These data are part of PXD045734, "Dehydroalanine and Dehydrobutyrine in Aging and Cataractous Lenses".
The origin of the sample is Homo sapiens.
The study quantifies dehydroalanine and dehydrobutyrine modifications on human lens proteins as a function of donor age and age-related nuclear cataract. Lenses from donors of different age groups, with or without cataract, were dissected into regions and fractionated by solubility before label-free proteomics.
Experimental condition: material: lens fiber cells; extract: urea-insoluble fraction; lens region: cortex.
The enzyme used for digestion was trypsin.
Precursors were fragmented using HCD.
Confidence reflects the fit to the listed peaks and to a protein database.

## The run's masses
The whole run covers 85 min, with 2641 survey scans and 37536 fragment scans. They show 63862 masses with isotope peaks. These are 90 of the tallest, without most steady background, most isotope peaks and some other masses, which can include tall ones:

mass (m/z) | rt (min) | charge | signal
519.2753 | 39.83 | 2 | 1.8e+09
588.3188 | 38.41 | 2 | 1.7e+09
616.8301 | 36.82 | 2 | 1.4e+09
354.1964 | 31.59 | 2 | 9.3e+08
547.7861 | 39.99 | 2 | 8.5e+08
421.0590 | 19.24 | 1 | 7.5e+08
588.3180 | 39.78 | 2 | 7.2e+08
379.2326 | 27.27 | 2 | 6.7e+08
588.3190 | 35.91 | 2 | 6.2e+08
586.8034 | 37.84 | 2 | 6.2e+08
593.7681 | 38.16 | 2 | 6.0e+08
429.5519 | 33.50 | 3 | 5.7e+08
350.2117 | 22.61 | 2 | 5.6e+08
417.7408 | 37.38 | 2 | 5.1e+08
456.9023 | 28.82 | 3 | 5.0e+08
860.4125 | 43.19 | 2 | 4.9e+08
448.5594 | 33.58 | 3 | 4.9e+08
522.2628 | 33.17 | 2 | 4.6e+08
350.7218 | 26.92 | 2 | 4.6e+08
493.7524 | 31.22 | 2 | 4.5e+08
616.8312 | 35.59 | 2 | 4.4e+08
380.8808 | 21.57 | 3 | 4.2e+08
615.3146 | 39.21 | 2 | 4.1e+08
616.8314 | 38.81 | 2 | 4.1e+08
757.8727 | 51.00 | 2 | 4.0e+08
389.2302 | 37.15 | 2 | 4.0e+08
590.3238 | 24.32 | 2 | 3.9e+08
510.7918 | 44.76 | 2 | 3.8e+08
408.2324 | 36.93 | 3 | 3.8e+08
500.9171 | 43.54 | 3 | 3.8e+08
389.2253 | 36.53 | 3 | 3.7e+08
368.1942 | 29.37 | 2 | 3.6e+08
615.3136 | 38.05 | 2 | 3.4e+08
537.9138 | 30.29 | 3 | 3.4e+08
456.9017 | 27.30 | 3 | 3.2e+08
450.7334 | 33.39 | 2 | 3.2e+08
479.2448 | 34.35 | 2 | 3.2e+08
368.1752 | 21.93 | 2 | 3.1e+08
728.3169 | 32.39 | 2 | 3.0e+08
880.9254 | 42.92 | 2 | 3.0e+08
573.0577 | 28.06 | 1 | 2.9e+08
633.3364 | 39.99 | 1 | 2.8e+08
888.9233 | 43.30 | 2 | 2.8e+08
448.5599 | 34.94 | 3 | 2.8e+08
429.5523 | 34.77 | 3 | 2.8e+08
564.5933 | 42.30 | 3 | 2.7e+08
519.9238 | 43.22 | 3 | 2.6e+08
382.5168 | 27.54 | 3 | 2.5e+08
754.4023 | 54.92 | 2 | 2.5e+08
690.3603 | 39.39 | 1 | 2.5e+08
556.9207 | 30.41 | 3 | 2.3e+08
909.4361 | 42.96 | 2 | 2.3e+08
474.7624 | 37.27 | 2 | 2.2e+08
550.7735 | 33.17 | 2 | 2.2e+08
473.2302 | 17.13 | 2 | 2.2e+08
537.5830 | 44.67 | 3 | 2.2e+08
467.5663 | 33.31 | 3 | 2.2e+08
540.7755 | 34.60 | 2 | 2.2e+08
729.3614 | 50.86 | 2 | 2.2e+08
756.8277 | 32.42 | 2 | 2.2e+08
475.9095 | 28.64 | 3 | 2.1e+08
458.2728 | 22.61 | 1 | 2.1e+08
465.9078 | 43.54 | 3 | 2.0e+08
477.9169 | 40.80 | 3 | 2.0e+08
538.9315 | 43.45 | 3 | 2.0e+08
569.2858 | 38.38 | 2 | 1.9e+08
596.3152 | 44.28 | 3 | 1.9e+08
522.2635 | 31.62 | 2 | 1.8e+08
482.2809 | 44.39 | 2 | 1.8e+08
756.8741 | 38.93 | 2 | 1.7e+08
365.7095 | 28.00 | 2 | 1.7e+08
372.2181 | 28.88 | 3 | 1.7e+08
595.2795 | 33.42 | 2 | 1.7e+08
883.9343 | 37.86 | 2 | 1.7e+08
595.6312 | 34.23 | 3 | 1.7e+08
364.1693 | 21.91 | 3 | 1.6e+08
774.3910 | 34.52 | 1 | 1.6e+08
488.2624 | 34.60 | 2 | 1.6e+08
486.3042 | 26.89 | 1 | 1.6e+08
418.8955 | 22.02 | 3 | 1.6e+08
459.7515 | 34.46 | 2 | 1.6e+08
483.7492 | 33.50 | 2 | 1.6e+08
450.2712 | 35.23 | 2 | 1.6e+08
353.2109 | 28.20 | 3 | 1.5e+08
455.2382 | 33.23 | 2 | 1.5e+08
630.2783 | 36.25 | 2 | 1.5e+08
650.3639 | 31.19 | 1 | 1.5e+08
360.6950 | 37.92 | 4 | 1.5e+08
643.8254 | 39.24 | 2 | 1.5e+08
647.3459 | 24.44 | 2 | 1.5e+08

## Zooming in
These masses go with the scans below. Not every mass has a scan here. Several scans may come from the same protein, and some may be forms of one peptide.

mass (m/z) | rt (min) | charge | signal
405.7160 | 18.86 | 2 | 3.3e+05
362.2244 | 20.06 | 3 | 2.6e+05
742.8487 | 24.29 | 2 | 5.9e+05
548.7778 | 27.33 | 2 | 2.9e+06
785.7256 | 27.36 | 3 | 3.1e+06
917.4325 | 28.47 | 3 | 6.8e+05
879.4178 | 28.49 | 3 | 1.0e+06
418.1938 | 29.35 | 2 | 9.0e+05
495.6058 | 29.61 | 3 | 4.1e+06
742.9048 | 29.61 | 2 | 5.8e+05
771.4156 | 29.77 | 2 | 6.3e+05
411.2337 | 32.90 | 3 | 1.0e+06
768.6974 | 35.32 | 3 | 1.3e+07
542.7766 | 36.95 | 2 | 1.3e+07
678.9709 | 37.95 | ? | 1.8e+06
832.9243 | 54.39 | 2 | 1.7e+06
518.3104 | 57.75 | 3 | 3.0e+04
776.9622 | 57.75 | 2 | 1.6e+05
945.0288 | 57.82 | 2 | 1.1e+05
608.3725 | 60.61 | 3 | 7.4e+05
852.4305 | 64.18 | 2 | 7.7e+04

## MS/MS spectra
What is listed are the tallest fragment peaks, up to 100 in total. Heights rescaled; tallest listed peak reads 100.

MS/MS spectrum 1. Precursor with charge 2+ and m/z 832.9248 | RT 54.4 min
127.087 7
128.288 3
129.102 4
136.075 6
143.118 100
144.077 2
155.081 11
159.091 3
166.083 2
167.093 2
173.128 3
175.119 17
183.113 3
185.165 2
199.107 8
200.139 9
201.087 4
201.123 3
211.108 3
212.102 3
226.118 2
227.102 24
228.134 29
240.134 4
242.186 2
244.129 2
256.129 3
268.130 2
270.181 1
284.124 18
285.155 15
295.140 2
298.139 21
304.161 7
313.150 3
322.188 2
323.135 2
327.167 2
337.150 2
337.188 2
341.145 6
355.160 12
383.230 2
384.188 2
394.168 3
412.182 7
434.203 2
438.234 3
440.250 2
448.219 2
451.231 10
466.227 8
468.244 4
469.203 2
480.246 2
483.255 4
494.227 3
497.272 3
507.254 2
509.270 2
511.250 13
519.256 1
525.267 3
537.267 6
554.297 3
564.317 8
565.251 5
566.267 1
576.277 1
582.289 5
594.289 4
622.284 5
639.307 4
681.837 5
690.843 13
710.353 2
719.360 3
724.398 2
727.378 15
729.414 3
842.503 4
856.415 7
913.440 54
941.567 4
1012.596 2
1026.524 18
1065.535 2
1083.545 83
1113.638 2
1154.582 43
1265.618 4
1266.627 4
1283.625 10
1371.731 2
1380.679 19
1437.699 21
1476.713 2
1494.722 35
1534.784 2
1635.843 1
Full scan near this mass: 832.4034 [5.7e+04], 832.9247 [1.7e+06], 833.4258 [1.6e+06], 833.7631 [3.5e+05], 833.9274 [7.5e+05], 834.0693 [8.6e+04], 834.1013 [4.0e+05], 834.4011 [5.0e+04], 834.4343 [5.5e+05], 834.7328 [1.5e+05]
Best match: [Carbamidomethyl]-LGGPEAGLGEYLFER 80%
Protein: Ferritin light chain (FTL, P02792), if the peptide is right
Peak identities:
  175.119 y1
  304.161 y2
  451.231 y3
  564.317 y4
  727.378 y5
  856.415 y6
  913.440 y7
  1026.524 y8
  1083.545 y9
  1154.582 y10
  1283.625 y11
  1380.679 y12
  690.843 y12++
  1437.699 y13
  719.360 y13++
  1494.722 y14
  228.134 b2
  285.155 b3
  511.250 b5
  582.289 b6
  639.307 b7
  434.203 y3-NH3
  710.353 y5-NH3
  448.219 y7-H2O++
  1065.535 y9-H2O
  1265.618 y11-H2O
  681.837 y12-H2O++
  1476.713 y14-H2O
  143.118 a1
  200.139 a2
  483.255 a5
  554.297 a6
  127.087 int. GP-CO
  155.081 int. GP
  199.107 int. PE-CO
  201.087 int. EA
  212.102 int. GGP
  227.102 int. PE
  284.124 int. GPE
  298.139 int. PEA
  341.145 int. GGPE
  355.160 int. GPEA
  468.244 int. PEAGL
  525.267 int. PEAGLG
  136.075 immonium Y
  1266.627 y11-H2O isotope

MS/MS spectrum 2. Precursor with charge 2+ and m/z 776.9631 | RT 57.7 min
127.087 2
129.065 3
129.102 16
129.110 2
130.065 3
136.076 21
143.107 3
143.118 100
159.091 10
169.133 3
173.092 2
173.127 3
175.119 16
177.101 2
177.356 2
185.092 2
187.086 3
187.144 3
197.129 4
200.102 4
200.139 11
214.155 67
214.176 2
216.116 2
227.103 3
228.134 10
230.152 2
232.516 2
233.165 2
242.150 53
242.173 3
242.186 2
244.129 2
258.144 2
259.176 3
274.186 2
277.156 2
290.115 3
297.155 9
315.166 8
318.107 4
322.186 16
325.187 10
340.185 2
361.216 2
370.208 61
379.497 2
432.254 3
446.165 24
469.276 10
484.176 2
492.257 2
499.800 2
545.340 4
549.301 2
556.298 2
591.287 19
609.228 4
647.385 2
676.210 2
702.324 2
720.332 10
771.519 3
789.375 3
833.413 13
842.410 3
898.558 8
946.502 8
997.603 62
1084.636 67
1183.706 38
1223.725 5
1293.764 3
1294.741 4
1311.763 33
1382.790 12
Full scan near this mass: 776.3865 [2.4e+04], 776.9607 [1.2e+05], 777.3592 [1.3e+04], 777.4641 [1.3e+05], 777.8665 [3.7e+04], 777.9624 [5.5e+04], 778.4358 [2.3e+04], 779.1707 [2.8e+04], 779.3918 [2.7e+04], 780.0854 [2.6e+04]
Best match: [Carbamidomethyl]-LAQVSPELLLASVR 85%
Protein: Exportin-T (XPOT, O43592)
Peak identities:
  175.119 y1
  274.186 y2
  361.216 y3
  432.254 y4
  545.340 y5
  997.603 y9
  1084.636 y10
  1183.706 y11
  1311.763 y12
  1382.790 y13
  242.150 b2
  370.208 b3
  469.276 b4
  1293.764 y12-H2O
  1294.741 y12-NH3
  647.385 y12-H2O++
  143.118 a1
  214.155 a2
  185.092 int. SP
  200.102 int. AQ
  200.139 int. QV-CO
  227.103 int. PE
  228.134 int. QV
  258.144 int. ASV
  297.155 int. QVS-H2O
  315.166 int. QVS
  340.185 int. PEL

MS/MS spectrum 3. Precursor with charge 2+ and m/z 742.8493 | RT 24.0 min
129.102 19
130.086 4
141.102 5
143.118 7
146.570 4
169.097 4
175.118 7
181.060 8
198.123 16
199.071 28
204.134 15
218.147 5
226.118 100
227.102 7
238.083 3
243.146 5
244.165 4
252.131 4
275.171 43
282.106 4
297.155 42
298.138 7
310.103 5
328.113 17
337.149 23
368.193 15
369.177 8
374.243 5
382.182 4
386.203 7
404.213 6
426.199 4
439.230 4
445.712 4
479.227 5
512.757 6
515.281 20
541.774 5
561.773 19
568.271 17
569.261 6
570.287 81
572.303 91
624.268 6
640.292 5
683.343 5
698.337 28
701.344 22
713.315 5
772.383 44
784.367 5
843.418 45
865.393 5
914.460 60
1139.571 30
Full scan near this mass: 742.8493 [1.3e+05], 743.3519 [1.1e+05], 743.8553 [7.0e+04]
Best match: ESEPQAAAEPAE[Carbamidomethyl]AK 60%; else ESEPQAAAEPAEAK[Carbamidomethyl] 5%
Protein: Brain acid soluble protein 1 (BASP1, P80723), if the peptide is right
Peak identities for the leading candidate:
  218.147 y2
  404.213 y3
  572.303 y5
  701.344 y6
  772.383 y7
  843.418 y8
  914.460 y9
  1139.571 y11
  570.287 y11++
  713.315 b7
  129.102 y1-H2O
  130.086 y1-NH3
  386.203 y3-H2O
  512.757 y10-H2O++
  561.773 y11-NH3++
  199.071 b2-H2O
  328.113 b3-H2O
  624.268 b6-H2O
  141.102 int. PA-CO
  169.097 int. PA
  198.123 int. PQ-CO
  226.118 int. PQ
  227.102 int. EP
  297.155 int. PQA
  298.138 int. AEP
  368.193 int. PQAA
  369.177 int. AAEP
  426.199 int. EPQA
  439.230 int. PQAAA
  568.271 int. PQAAAE

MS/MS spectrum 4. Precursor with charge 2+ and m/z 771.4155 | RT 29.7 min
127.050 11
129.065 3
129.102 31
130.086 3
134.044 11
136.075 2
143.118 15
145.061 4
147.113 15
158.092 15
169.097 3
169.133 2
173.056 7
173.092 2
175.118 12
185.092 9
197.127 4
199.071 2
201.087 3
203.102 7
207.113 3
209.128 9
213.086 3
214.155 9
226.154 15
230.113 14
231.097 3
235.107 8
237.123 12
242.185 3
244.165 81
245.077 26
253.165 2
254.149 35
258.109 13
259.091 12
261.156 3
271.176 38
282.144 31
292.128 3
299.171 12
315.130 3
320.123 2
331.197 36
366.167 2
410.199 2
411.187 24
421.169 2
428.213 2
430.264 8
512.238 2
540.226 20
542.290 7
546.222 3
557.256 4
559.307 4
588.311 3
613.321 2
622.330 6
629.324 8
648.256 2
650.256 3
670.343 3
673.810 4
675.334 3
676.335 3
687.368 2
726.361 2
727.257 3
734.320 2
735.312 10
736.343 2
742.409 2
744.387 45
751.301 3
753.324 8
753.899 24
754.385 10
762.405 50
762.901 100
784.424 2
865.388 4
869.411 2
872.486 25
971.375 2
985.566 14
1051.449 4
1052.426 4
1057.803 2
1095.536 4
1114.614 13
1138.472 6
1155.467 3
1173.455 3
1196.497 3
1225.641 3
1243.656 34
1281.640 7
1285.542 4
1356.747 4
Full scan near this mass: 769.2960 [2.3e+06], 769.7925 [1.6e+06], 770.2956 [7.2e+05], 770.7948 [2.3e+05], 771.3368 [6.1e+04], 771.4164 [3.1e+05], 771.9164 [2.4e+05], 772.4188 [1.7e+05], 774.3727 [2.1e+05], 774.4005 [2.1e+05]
Best match: [Carbamidomethyl]-QIEELKGQEVSPK 35%
Protein: Ubiquitin carboxyl-terminal hydrolase isozyme L1 (UCHL1, P09936), if the peptide is right
Peak identities:
  147.113 y1
  244.165 y2
  331.197 y3
  430.264 y4
  559.307 y5
  687.368 y6
  744.387 y7
  872.486 y8
  985.566 y9
  1114.614 y10
  1243.656 y11
  622.330 y11++
  1356.747 y12
  299.171 b2
  428.213 b3
  557.256 b4
  670.343 b5
  129.102 y1-H2O
  130.086 y1-NH3
  226.154 y2-H2O
  1225.641 y11-H2O
  613.321 y11-H2O++
  282.144 b2-NH3
  410.199 b3-H2O
  411.187 b3-NH3
  540.226 b4-NH3
  1095.536 b9-NH3
  1281.640 b11-NH3
  158.092 a1
  271.176 a2
  762.405 precursor-H2O++
  762.901 precursor-NH3++
  185.092 int. SP
  230.113 int. QE-CO
  231.097 int. EE-CO
  242.185 int. LK
  258.109 int. QE
  259.091 int. EE
  315.130 int. GQE

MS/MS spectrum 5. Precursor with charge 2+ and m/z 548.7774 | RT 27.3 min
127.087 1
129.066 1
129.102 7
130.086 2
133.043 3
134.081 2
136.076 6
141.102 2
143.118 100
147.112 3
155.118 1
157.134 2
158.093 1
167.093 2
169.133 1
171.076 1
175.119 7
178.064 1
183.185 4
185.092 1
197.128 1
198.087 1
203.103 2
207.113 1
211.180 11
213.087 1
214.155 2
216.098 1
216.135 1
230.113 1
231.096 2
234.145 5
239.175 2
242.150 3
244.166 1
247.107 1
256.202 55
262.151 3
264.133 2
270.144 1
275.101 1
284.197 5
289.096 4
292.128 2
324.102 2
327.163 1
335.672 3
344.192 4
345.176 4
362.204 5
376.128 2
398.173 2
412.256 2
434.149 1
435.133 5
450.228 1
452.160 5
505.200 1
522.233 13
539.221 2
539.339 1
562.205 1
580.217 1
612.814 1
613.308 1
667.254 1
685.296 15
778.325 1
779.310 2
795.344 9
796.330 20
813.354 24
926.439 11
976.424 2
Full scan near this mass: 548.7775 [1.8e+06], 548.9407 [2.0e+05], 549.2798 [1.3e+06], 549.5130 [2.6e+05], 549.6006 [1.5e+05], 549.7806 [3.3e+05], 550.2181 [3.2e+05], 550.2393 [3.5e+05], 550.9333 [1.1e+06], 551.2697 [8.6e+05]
Best match: [Carbamidomethyl]-LIQYC[Carbamidomethyl]QSK 90%
Protein: Aldo-keto reductase family 1 member B1 (AKR1B1, P15121)
Peak identities:
  147.112 y1
  234.145 y2
  362.204 y3
  522.233 y4
  685.296 y5
  813.354 y6
  926.439 y7
  284.197 b2
  412.256 b3
  129.102 y1-H2O
  130.086 y1-NH3
  216.135 y2-H2O
  344.192 y3-H2O
  345.176 y3-NH3
  795.344 y6-H2O
  796.330 y6-NH3
  398.173 y6-H2O++
  143.118 a1
  256.202 a2
  198.087 int. QS-H2O
  214.155 int. IQ-CO
  216.098 int. QS
  242.150 int. IQ
  264.133 int. QY-CO
  289.096 int. C[Carbamidomethyl]Q
  292.128 int. QY
  324.102 int. YC[Carbamidomethyl]
  376.128 int. C[Carbamidomethyl]QS
  452.160 int. QYC[Carbamidomethyl]
  580.217 int. QYC[Carbamidomethyl]Q
  133.043 immonium C(cam)
  136.076 immonium Y

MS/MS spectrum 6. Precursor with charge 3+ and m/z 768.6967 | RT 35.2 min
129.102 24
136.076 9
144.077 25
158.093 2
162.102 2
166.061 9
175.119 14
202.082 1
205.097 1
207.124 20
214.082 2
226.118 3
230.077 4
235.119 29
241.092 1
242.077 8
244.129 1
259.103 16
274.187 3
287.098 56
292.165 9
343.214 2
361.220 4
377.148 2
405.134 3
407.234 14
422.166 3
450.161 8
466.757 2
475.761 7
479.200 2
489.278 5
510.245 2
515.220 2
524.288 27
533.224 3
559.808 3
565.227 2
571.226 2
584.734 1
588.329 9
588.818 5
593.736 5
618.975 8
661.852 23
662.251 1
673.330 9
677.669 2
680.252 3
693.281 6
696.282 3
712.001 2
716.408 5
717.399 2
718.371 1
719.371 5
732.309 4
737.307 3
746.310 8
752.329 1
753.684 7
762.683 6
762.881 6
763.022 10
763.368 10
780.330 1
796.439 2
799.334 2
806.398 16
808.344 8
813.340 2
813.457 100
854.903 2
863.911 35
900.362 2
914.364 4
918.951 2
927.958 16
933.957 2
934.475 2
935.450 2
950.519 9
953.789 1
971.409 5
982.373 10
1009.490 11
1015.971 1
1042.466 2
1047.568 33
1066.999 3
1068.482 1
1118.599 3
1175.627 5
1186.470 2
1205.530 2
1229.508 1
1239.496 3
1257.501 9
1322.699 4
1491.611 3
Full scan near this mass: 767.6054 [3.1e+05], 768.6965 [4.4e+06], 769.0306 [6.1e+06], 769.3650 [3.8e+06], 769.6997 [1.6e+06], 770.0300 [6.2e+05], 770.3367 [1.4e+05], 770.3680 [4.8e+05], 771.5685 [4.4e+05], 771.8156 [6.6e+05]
Best match: unidentified

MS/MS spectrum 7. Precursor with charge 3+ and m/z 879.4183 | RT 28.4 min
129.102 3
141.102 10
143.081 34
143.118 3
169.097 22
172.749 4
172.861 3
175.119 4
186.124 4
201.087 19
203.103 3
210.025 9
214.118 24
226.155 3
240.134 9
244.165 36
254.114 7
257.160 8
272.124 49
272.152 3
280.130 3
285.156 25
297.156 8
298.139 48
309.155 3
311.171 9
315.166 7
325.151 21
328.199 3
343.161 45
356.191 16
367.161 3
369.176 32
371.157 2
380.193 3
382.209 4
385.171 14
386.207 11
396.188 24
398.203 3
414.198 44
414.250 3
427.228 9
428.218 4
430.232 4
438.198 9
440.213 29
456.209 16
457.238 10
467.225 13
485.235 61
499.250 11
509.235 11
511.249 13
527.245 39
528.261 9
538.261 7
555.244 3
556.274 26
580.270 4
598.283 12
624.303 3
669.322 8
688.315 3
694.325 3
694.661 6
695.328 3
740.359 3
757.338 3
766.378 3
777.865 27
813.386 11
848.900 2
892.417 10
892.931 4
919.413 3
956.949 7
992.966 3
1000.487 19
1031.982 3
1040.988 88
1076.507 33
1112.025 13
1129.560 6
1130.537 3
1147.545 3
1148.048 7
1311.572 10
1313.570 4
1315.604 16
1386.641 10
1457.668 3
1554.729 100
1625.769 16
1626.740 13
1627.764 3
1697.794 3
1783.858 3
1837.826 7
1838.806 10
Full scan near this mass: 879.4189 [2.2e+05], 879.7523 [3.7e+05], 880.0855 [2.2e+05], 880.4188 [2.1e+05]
Best match: AAEAAAAPAESAAPAAGEEPSKEEGEPK 99%
Protein: Brain acid soluble protein 1 (BASP1, P80723)
Peak identities:
  244.165 y2
  430.232 y4
  688.315 y6
  1000.487 y9
  1315.604 y12
  1386.641 y13
  1457.668 y14
  1554.729 y15
  777.865 y15++
  1625.769 y16
  813.386 y16++
  848.900 y17++
  892.417 y18++
  956.949 y19++
  1040.988 y21++
  1076.507 y22++
  1112.025 y23++
  1147.545 y24++
  143.081 b2
  272.124 b3
  343.161 b4
  414.198 b5
  485.235 b6
  556.274 b7
  129.102 y1-H2O
  226.155 y2-H2O
  1031.982 y21-H2O++
  254.114 b3-H2O
  325.151 b4-H2O
  396.188 b5-H2O
  467.225 b6-H2O
  538.261 b7-H2O
  315.166 a4
  457.238 a6
  141.102 int. AP-CO
  169.097 int. AP
  201.087 int. AE
  214.118 int. AAA
  240.134 int. AAP
  280.130 int. PAE-H2O
  285.156 int. AAAA
  297.156 int. PAAG
  298.139 int. PAE
  311.171 int. AAAP
  369.176 int. APAE
  385.171 int. PAES
  456.209 int. PAESA
  527.245 int. PAESAA
  555.244 int. PAAGEE
  1148.048 y24++ isotope

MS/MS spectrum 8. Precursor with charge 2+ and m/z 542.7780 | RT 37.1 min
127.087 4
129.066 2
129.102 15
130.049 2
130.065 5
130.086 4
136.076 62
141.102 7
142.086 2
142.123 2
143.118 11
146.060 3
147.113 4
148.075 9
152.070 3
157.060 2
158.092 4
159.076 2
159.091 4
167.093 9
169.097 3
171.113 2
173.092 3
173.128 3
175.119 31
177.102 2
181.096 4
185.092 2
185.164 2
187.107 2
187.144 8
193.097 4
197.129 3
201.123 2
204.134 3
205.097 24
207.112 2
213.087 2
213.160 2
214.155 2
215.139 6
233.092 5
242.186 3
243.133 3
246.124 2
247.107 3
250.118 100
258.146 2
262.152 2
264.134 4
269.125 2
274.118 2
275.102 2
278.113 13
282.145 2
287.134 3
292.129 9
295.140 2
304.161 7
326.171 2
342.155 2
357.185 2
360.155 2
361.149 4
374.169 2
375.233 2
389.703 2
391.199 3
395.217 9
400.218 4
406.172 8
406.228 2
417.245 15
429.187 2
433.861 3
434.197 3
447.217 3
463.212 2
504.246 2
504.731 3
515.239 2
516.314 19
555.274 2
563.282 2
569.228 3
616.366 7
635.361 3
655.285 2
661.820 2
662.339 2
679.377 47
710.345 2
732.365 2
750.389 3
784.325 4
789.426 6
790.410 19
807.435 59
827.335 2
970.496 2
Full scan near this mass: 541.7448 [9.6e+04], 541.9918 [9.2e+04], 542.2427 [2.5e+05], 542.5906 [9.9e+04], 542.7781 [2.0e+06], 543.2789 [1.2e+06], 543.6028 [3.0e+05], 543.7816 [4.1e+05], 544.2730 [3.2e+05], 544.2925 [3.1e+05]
Best match: [Carbamidomethyl]-GYQYVLER 85%
Protein: Beta-crystallin A2 (CRYBA2, P53672)
Peak identities:
  175.119 y1
  304.161 y2
  417.245 y3
  516.314 y4
  679.377 y5
  807.435 y6
  970.496 y7
  278.113 b2
  406.172 b3
  158.092 y1-NH3
  287.134 y2-NH3
  400.218 y3-NH3
  789.426 y6-H2O
  790.410 y6-NH3
  395.217 y6-H2O++
  250.118 a2
  185.164 int. VL-CO
  213.160 int. VL
  215.139 int. LE-CO
  243.133 int. LE
  264.134 int. YQ-CO
  292.129 int. YQ
  391.199 int. QYV
  136.076 immonium Y

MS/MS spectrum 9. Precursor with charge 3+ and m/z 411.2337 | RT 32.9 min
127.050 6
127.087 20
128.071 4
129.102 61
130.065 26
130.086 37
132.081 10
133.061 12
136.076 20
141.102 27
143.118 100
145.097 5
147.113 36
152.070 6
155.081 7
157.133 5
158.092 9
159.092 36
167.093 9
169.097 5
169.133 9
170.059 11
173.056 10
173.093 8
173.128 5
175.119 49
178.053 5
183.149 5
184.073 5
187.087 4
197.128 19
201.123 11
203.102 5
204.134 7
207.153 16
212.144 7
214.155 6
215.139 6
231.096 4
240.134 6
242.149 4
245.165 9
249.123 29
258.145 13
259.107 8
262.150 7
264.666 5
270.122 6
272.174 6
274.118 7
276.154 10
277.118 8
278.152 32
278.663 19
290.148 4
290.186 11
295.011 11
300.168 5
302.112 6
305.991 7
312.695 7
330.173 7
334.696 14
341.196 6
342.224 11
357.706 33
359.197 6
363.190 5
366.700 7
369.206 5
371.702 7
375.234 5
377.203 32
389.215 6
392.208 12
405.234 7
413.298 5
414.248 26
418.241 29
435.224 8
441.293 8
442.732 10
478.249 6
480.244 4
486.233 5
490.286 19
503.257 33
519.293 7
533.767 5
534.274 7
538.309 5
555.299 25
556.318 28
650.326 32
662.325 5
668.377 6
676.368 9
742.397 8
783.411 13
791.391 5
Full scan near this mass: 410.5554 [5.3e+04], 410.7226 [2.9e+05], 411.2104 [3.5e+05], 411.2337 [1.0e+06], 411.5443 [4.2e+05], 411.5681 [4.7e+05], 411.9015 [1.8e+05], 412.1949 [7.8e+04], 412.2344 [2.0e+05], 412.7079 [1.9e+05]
Best match: [Carbamidomethyl]-RKVDWLTEK 50%; else RK[Carbamidomethyl]VDWLTEK 20%
Protein: Eukaryotic initiation factor 4A-I (EIF4A1, P60842) (or a close relative), if the peptide is right
Peak identities for the leading candidate:
  147.113 y1
  276.154 y2
  377.203 y3
  490.286 y4
  676.368 y5
  791.391 y6
  342.224 b2
  441.293 b3
  556.318 b4
  278.663 b4++
  742.397 b5
  371.702 b5++
  129.102 y1-H2O
  130.086 y1-NH3
  258.145 y2-H2O
  330.173 y5-NH3++
  212.144 b3-H2O++
  538.309 b4-H2O
  363.190 b5-NH3++
  413.298 a3
  159.092 immonium W

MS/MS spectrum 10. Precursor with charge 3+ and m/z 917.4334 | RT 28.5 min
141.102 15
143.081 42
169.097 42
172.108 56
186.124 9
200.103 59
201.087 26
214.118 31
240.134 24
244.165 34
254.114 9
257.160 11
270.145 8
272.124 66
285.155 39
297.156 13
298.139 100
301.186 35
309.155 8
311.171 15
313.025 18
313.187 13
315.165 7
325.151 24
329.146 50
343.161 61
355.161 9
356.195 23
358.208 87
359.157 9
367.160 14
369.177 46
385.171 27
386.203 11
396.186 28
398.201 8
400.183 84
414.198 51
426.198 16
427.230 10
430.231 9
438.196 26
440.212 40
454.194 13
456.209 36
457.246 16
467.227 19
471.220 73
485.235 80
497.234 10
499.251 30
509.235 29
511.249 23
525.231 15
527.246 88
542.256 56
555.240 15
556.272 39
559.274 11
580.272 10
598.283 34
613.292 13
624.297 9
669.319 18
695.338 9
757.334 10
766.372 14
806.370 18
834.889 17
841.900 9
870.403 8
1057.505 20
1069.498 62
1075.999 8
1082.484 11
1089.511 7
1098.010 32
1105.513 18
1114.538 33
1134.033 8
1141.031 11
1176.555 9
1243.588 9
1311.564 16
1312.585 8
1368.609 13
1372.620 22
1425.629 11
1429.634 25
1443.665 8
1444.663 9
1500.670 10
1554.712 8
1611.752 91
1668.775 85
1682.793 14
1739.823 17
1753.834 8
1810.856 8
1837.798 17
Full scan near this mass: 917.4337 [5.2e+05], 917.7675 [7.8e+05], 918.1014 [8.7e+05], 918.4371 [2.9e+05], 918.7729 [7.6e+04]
Compared with scan 7, the neutral mass is about 114.05 Da heavier. Shared peaks include that scan's b2, b3, b4, b5, b6, b7, y2 and y4. Shifted by that mass, divided by the ion's charge: that scan's y9 to 1114.538, y12 to 1429.634, y13 to 1500.670, y15 to 1668.775, y15++ to 834.889.
Best match: AAEAAAAPAESAAPAAGEEPSK[Glutaryl]EEGEPK 50%
Protein: Brain acid soluble protein 1 (BASP1, P80723), if the peptide is right
Peak identities:
  244.165 y2
  430.231 y4
  559.274 y5
  509.235 y8++
  1114.538 y9
  1243.588 y10
  1372.620 y11
  1429.634 y12
  1500.670 y13
  1668.775 y15
  834.889 y15++
  1739.823 y16
  870.403 y16++
  1810.856 y17
  1098.010 y21++
  143.081 b2
  272.124 b3
  343.161 b4
  414.198 b5
  485.235 b6
  556.272 b7
  613.292 y10-H2O++
  254.114 b3-H2O
  325.151 b4-H2O
  396.186 b5-H2O
  467.227 b6-H2O
  315.165 a4
  386.203 a5
  200.103 int. AAG
  214.118 int. AAA
  240.134 int. AAP
  285.155 int. AAAA
  297.156 int. PAAG
  298.139 int. PAE
  311.171 int. AAAP
  329.146 int. AAGE
  359.157 int. AESA
  369.177 int. APAE
  385.171 int. PAES
  426.198 int. PAAGE
  456.209 int. PAESA
  527.246 int. PAESAA
  555.240 int. PAAGEE

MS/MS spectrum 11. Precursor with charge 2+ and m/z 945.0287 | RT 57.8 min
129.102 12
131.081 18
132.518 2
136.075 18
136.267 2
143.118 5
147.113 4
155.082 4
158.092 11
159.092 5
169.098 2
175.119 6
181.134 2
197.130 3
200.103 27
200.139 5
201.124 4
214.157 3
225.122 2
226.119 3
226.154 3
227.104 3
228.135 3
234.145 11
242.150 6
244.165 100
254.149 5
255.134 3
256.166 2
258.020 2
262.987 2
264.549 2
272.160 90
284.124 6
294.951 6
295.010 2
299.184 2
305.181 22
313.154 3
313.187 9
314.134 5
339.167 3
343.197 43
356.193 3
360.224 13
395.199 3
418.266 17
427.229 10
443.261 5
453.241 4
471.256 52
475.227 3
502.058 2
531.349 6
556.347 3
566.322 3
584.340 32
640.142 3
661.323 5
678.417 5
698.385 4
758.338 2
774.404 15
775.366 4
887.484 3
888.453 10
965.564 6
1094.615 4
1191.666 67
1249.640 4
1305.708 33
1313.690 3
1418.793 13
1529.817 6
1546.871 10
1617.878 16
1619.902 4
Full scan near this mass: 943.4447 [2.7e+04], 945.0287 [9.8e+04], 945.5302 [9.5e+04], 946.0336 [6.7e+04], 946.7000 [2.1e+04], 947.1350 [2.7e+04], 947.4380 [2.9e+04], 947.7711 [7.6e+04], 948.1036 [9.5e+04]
Best match: [Carbamidomethyl]-TLAQLNPESSLFIIASK 70%
Protein: Glucose-6-phosphate isomerase (GPI, P06744), if the peptide is right
Peak identities:
  147.113 y1
  234.145 y2
  305.181 y3
  418.266 y4
  531.349 y5
  678.417 y6
  965.564 y9
  1094.615 y10
  1191.666 y11
  1305.708 y12
  1418.793 y13
  1617.878 y15
  272.160 b2
  343.197 b3
  471.256 b4
  584.340 b5
  698.385 b6
  129.102 y1-H2O
  1529.817 y14-NH3
  254.149 b2-H2O
  453.241 b4-H2O
  131.081 a1
  244.165 a2
  443.261 a4
  556.347 a5
  200.103 int. AQ
  200.139 int. LN-CO
  201.124 int. SL
  214.157 int. QL-CO
  227.104 int. PE
  228.135 int. LN
  242.150 int. QL
  313.187 int. LAQ
  314.134 int. PES
  356.193 int. QLN
  427.229 int. AQLN
  661.323 int. PESSLF

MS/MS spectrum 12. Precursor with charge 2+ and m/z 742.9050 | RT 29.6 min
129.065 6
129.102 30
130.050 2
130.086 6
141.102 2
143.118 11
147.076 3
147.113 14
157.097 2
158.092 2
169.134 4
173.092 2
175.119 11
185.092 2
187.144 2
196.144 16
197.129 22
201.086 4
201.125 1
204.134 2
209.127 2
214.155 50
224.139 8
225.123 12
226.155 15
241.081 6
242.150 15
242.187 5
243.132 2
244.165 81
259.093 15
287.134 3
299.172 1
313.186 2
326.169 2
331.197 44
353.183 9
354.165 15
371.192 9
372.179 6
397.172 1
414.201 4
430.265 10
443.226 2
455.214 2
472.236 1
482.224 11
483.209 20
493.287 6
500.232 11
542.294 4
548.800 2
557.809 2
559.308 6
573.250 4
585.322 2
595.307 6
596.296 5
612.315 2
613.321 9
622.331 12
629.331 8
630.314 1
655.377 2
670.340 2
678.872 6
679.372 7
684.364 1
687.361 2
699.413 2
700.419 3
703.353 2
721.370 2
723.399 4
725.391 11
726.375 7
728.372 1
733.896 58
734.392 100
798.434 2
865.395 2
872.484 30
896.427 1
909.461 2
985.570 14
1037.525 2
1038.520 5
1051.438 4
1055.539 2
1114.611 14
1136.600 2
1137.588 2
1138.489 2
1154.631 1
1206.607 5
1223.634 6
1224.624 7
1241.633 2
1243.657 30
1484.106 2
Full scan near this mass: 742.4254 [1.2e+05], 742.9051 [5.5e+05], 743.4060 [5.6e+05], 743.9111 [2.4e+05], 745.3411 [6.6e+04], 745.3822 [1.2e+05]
Best match: QIEELKGQEVSPK 99%
Protein: Ubiquitin carboxyl-terminal hydrolase isozyme L1 (UCHL1, P09936)
Peak identities:
  147.113 y1
  244.165 y2
  331.197 y3
  430.265 y4
  559.308 y5
  687.361 y6
  872.484 y8
  985.570 y9
  493.287 y9++
  1114.611 y10
  557.809 y10++
  1243.657 y11
  622.331 y11++
  678.872 y12++
  242.150 b2
  371.192 b3
  500.232 b4
  613.321 b5
  798.434 b7
  1055.539 b9
  1241.633 b11
  129.102 y1-H2O
  130.086 y1-NH3
  226.155 y2-H2O
  313.186 y3-H2O
  670.340 y6-NH3
  726.375 y7-H2O
  548.800 y10-H2O++
  224.139 b2-H2O
  225.123 b2-NH3
  353.183 b3-H2O
  354.165 b3-NH3
  482.224 b4-H2O
  483.209 b4-NH3
  595.307 b5-H2O
  596.296 b5-NH3
  723.399 b6-H2O
  909.461 b8-NH3
  1037.525 b9-H2O
  1136.600 b10-H2O
  1137.588 b10-NH3
  1223.634 b11-H2O
  612.315 b11-H2O++
  214.155 a2
  585.322 a5
  733.896 precursor-H2O++
  734.392 precursor-NH3++
  157.097 int. SP-CO
  185.092 int. SP
  241.081 int. EE-H2O
  242.187 int. LK
  243.132 int. IE
  259.093 int. EE
  372.179 int. IEE
  414.201 int. GQEV
  443.226 int. KGQE
  679.372 y12++ isotope

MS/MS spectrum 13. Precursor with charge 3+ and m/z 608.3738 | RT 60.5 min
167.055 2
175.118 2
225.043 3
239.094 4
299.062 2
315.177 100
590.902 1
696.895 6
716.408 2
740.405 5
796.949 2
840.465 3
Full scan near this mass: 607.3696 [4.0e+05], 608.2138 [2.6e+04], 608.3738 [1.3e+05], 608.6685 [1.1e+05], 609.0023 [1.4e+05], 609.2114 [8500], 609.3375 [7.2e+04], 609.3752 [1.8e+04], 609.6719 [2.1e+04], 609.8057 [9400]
Best match: GRTWKPTLVILRINR 35%
Protein: Actin-related protein 2/3 complex subunit 1B (ARPC1B, O15143), if the peptide is right
Peak identities:
  175.118 y1
  315.177 b3

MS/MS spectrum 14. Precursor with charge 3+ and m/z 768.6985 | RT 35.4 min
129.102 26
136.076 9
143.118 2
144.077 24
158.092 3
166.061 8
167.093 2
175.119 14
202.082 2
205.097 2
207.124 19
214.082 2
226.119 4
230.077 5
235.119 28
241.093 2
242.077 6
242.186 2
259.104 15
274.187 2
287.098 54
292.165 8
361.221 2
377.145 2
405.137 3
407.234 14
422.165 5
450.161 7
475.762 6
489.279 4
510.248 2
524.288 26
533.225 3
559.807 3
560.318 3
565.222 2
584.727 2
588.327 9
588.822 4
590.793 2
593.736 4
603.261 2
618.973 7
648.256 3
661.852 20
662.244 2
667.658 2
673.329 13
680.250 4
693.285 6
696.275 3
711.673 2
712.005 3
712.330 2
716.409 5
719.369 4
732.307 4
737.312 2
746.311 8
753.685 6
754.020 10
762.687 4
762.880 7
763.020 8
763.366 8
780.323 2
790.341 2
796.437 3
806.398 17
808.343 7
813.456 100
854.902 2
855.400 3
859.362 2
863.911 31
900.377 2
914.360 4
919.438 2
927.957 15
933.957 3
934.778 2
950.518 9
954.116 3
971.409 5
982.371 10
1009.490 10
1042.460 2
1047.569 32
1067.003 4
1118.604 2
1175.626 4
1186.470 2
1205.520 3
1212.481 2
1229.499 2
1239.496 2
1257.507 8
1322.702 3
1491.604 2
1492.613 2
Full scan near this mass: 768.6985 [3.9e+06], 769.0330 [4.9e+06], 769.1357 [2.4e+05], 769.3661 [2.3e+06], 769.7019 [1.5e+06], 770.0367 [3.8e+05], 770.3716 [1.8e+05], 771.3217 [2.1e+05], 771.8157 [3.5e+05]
Best match: unknown

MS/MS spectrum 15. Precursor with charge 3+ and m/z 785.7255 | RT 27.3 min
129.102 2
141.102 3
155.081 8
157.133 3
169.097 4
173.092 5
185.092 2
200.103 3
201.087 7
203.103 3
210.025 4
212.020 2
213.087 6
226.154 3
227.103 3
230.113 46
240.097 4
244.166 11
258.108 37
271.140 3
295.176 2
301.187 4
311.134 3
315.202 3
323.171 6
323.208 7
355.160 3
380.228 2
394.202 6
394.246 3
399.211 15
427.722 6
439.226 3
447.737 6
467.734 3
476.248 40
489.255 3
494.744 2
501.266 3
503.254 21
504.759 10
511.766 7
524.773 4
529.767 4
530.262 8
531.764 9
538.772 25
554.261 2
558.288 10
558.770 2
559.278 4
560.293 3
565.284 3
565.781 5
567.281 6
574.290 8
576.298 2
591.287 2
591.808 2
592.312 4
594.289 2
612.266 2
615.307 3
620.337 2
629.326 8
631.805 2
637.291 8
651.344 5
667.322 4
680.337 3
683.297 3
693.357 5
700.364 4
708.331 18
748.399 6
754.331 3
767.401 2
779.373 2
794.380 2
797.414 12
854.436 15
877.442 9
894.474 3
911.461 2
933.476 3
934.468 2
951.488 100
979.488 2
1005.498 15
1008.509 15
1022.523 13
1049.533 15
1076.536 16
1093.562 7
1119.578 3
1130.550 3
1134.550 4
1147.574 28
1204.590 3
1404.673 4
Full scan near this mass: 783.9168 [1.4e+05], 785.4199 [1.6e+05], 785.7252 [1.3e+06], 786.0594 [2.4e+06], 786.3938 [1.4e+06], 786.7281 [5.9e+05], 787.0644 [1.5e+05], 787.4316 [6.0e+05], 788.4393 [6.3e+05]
Best match: [Carbamidomethyl]-AEPPKAPEQEQAAPGPAAGGEAPK 60%; else AE[Carbamidomethyl]PPKAPEQEQAAPGPAAGGEAPK 15%
Protein: Brain acid soluble protein 1 (BASP1, P80723), if the peptide is right
Peak identities for the leading candidate:
  244.166 y2
  315.202 y3
  501.266 y5
  558.288 y6
  629.326 y7
  700.364 y8
  797.414 y9
  399.211 y9++
  854.436 y10
  427.722 y10++
  951.488 y11
  476.248 y11++
  1022.523 y12
  511.766 y12++
  1093.562 y13
  1049.533 y22++
  258.108 b2
  355.160 b3
  651.344 b6
  748.399 b7
  877.442 b8
  439.226 b8++
  1005.498 b9
  503.254 b9++
  1134.550 b10
  631.805 b11++
  667.322 b12++
  1404.673 b13
  129.102 y1-H2O
  226.154 y2-H2O
  933.476 y11-H2O
  934.468 y11-NH3
  467.734 y11-NH3++
  1076.536 y13-NH3
  538.772 y13-NH3++
  1204.590 y14-NH3
  240.097 b2-H2O
  494.744 b9-NH3++
  558.770 b10-H2O++
  230.113 a2
  141.102 int. AP-CO
  155.081 int. PG
  169.097 int. AP
  173.092 int. EA-CO
  200.103 int. QA
  201.087 int. EA
  227.103 int. EP
  271.140 int. QAA
  323.171 int. APGP
  323.208 int. PPK
  394.246 int. PPKA
  620.337 int. PPKAPE
  683.297 int. PEQEQA

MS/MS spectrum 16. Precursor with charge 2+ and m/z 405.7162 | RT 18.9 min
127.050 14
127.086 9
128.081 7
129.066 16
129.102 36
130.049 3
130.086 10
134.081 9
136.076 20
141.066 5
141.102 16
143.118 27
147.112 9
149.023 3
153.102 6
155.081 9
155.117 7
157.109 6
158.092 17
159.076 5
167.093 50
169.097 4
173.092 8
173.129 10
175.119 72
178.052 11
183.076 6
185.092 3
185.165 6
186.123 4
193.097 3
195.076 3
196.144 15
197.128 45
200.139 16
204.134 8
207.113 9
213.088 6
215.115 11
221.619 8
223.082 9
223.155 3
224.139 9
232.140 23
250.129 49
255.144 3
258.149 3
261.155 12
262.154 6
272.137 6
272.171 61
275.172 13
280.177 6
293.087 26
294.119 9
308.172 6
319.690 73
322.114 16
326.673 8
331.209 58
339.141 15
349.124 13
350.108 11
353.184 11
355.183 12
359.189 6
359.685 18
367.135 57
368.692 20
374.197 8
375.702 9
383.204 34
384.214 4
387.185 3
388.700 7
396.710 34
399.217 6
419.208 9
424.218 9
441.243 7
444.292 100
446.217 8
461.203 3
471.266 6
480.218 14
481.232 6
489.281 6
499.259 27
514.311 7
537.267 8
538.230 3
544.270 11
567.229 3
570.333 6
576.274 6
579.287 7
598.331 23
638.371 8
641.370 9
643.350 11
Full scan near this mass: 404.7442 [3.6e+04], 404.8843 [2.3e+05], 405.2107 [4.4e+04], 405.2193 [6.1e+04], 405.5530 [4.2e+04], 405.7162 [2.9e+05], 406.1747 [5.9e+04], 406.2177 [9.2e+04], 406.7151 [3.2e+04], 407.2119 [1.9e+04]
Best match: [Carbamidomethyl]-DHGLVGR 85%
Protein: Interferon regulatory factor 2-binding protein 1 (IRF2BP1, Q8IU81)
Peak identities:
  175.119 y1
  232.140 y2
  331.209 y3
  444.292 y4
  638.371 y6
  319.690 y6++
  367.135 b3
  480.218 b4
  579.287 b5
  157.109 y1-H2O
  158.092 y1-NH3
  215.115 y2-NH3
  349.124 b3-H2O
  339.141 a3
  396.710 precursor-H2O++
  308.172 int. HGL

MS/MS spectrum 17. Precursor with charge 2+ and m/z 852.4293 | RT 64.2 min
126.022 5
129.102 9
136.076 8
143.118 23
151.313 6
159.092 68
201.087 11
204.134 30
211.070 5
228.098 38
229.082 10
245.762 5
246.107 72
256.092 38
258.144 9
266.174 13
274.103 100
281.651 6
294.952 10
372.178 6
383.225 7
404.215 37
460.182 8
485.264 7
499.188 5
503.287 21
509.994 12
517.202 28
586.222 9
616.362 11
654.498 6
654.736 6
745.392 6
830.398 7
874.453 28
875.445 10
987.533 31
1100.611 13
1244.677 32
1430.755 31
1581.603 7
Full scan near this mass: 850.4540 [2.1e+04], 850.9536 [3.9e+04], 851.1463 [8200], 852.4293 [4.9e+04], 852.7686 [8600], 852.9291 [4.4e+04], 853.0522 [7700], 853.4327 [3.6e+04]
Best match: [Carbamidomethyl]-SEWGSLLEELVAEGK 55%; else SE[Carbamidomethyl]WGSLLEELVAEGK 20%
Protein: ATP-dependent 6-phosphofructokinase, liver type (PFKL, P17858), if the peptide is right
Peak identities for the leading candidate:
  204.134 y2
  404.215 y4
  503.287 y5
  616.362 y6
  874.453 y8
  987.533 y9
  1100.611 y10
  1244.677 y12
  1430.755 y13
  274.103 b2
  460.182 b3
  517.202 b4
  830.398 b7
  129.102 y1-H2O
  485.264 y5-H2O
  256.092 b2-H2O
  499.188 b4-H2O
  586.222 b5-H2O
  246.107 a2
  201.087 int. AE
  258.144 int. GSL
  372.178 int. LEE
  159.092 immonium W

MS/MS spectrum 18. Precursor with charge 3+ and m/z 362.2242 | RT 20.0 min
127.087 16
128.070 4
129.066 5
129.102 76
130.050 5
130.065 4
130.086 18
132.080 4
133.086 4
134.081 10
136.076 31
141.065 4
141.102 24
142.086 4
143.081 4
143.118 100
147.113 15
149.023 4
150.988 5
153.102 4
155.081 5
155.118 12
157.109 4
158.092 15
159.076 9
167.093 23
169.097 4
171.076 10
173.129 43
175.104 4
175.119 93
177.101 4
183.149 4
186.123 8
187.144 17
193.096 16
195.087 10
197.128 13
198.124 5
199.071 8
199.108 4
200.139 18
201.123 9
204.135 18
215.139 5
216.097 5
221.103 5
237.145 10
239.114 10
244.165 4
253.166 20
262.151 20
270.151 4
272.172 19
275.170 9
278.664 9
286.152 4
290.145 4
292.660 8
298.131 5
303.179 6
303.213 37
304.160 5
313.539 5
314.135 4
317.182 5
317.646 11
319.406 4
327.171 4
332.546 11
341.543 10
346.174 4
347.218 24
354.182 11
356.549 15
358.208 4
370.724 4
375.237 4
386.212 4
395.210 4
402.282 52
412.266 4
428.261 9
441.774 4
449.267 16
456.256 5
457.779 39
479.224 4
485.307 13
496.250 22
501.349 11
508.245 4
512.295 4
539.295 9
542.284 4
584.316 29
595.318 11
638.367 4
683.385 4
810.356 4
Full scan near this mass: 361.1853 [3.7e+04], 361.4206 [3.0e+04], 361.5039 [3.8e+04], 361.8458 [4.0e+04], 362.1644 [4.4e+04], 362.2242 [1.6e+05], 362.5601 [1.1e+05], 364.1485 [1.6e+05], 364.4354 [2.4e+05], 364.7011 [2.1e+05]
Best match: LRE[Carbamidomethyl]QVVKR 40%; else [Carbamidomethyl]-LREQVVKR 40%
Protein: Aldo-keto reductase family 1 member B1 (AKR1B1, P15121), if the peptide is right
Peak identities for the leading candidate:
  175.119 y1
  303.213 y2
  402.282 y3
  501.349 y4
  456.256 b3
  584.316 b4
  292.660 b4++
  683.385 b5
  157.109 y1-H2O
  158.092 y1-NH3
  253.166 b2-NH3
  127.087 b2-NH3++
  428.261 a3
  356.549 precursor-NH3+++

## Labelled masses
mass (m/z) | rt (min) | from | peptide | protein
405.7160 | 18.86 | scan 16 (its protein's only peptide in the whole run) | [Carbamidomethyl]-DHGLVGR | IRF2BP1 (rests on one peptide)
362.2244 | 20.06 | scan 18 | LRE[Carbamidomethyl]QVVKR (only a guess) | AKR1B1, if the peptide is right
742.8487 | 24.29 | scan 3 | ESEPQAAAEPAE[Carbamidomethyl]AK (uncertain) | BASP1, if the peptide is right
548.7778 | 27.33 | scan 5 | [Carbamidomethyl]-LIQYC[Carbamidomethyl]QSK | AKR1B1
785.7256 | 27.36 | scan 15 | [Carbamidomethyl]-AEPPKAPEQEQAAPGPAAGGEAPK (uncertain) | BASP1, if the peptide is right
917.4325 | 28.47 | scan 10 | AAEAAAAPAESAAPAAGEEPSK[Glutaryl]EEGEPK (uncertain) | BASP1, if the peptide is right
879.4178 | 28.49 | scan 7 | AAEAAAAPAESAAPAAGEEPSKEEGEPK | BASP1
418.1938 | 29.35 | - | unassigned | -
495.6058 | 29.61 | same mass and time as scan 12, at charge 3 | QIEELKGQEVSPK | UCHL1
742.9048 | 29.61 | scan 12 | QIEELKGQEVSPK | UCHL1
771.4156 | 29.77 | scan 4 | [Carbamidomethyl]-QIEELKGQEVSPK (only a guess) | UCHL1, if the peptide is right
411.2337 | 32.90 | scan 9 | [Carbamidomethyl]-RKVDWLTEK (only a guess) | EIF4A1 (or a close relative), if the peptide is right
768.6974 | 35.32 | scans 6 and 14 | unassigned | -
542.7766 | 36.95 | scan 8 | [Carbamidomethyl]-GYQYVLER | CRYBA2
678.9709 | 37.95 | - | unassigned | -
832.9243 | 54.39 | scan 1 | [Carbamidomethyl]-LGGPEAGLGEYLFER (uncertain) | FTL, if the peptide is right
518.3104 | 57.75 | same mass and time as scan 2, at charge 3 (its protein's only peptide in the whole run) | [Carbamidomethyl]-LAQVSPELLLASVR | XPOT (rests on one peptide)
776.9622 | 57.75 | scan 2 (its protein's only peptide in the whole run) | [Carbamidomethyl]-LAQVSPELLLASVR | XPOT (rests on one peptide)
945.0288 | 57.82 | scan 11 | [Carbamidomethyl]-TLAQLNPESSLFIIASK (uncertain) | GPI, if the peptide is right
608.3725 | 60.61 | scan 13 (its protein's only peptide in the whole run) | GRTWKPTLVILRINR (only a guess) | ARPC1B, if the peptide is right (rests on one peptide)
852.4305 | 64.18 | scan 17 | [Carbamidomethyl]-SEWGSLLEELVAEGK (uncertain) | PFKL, if the peptide is right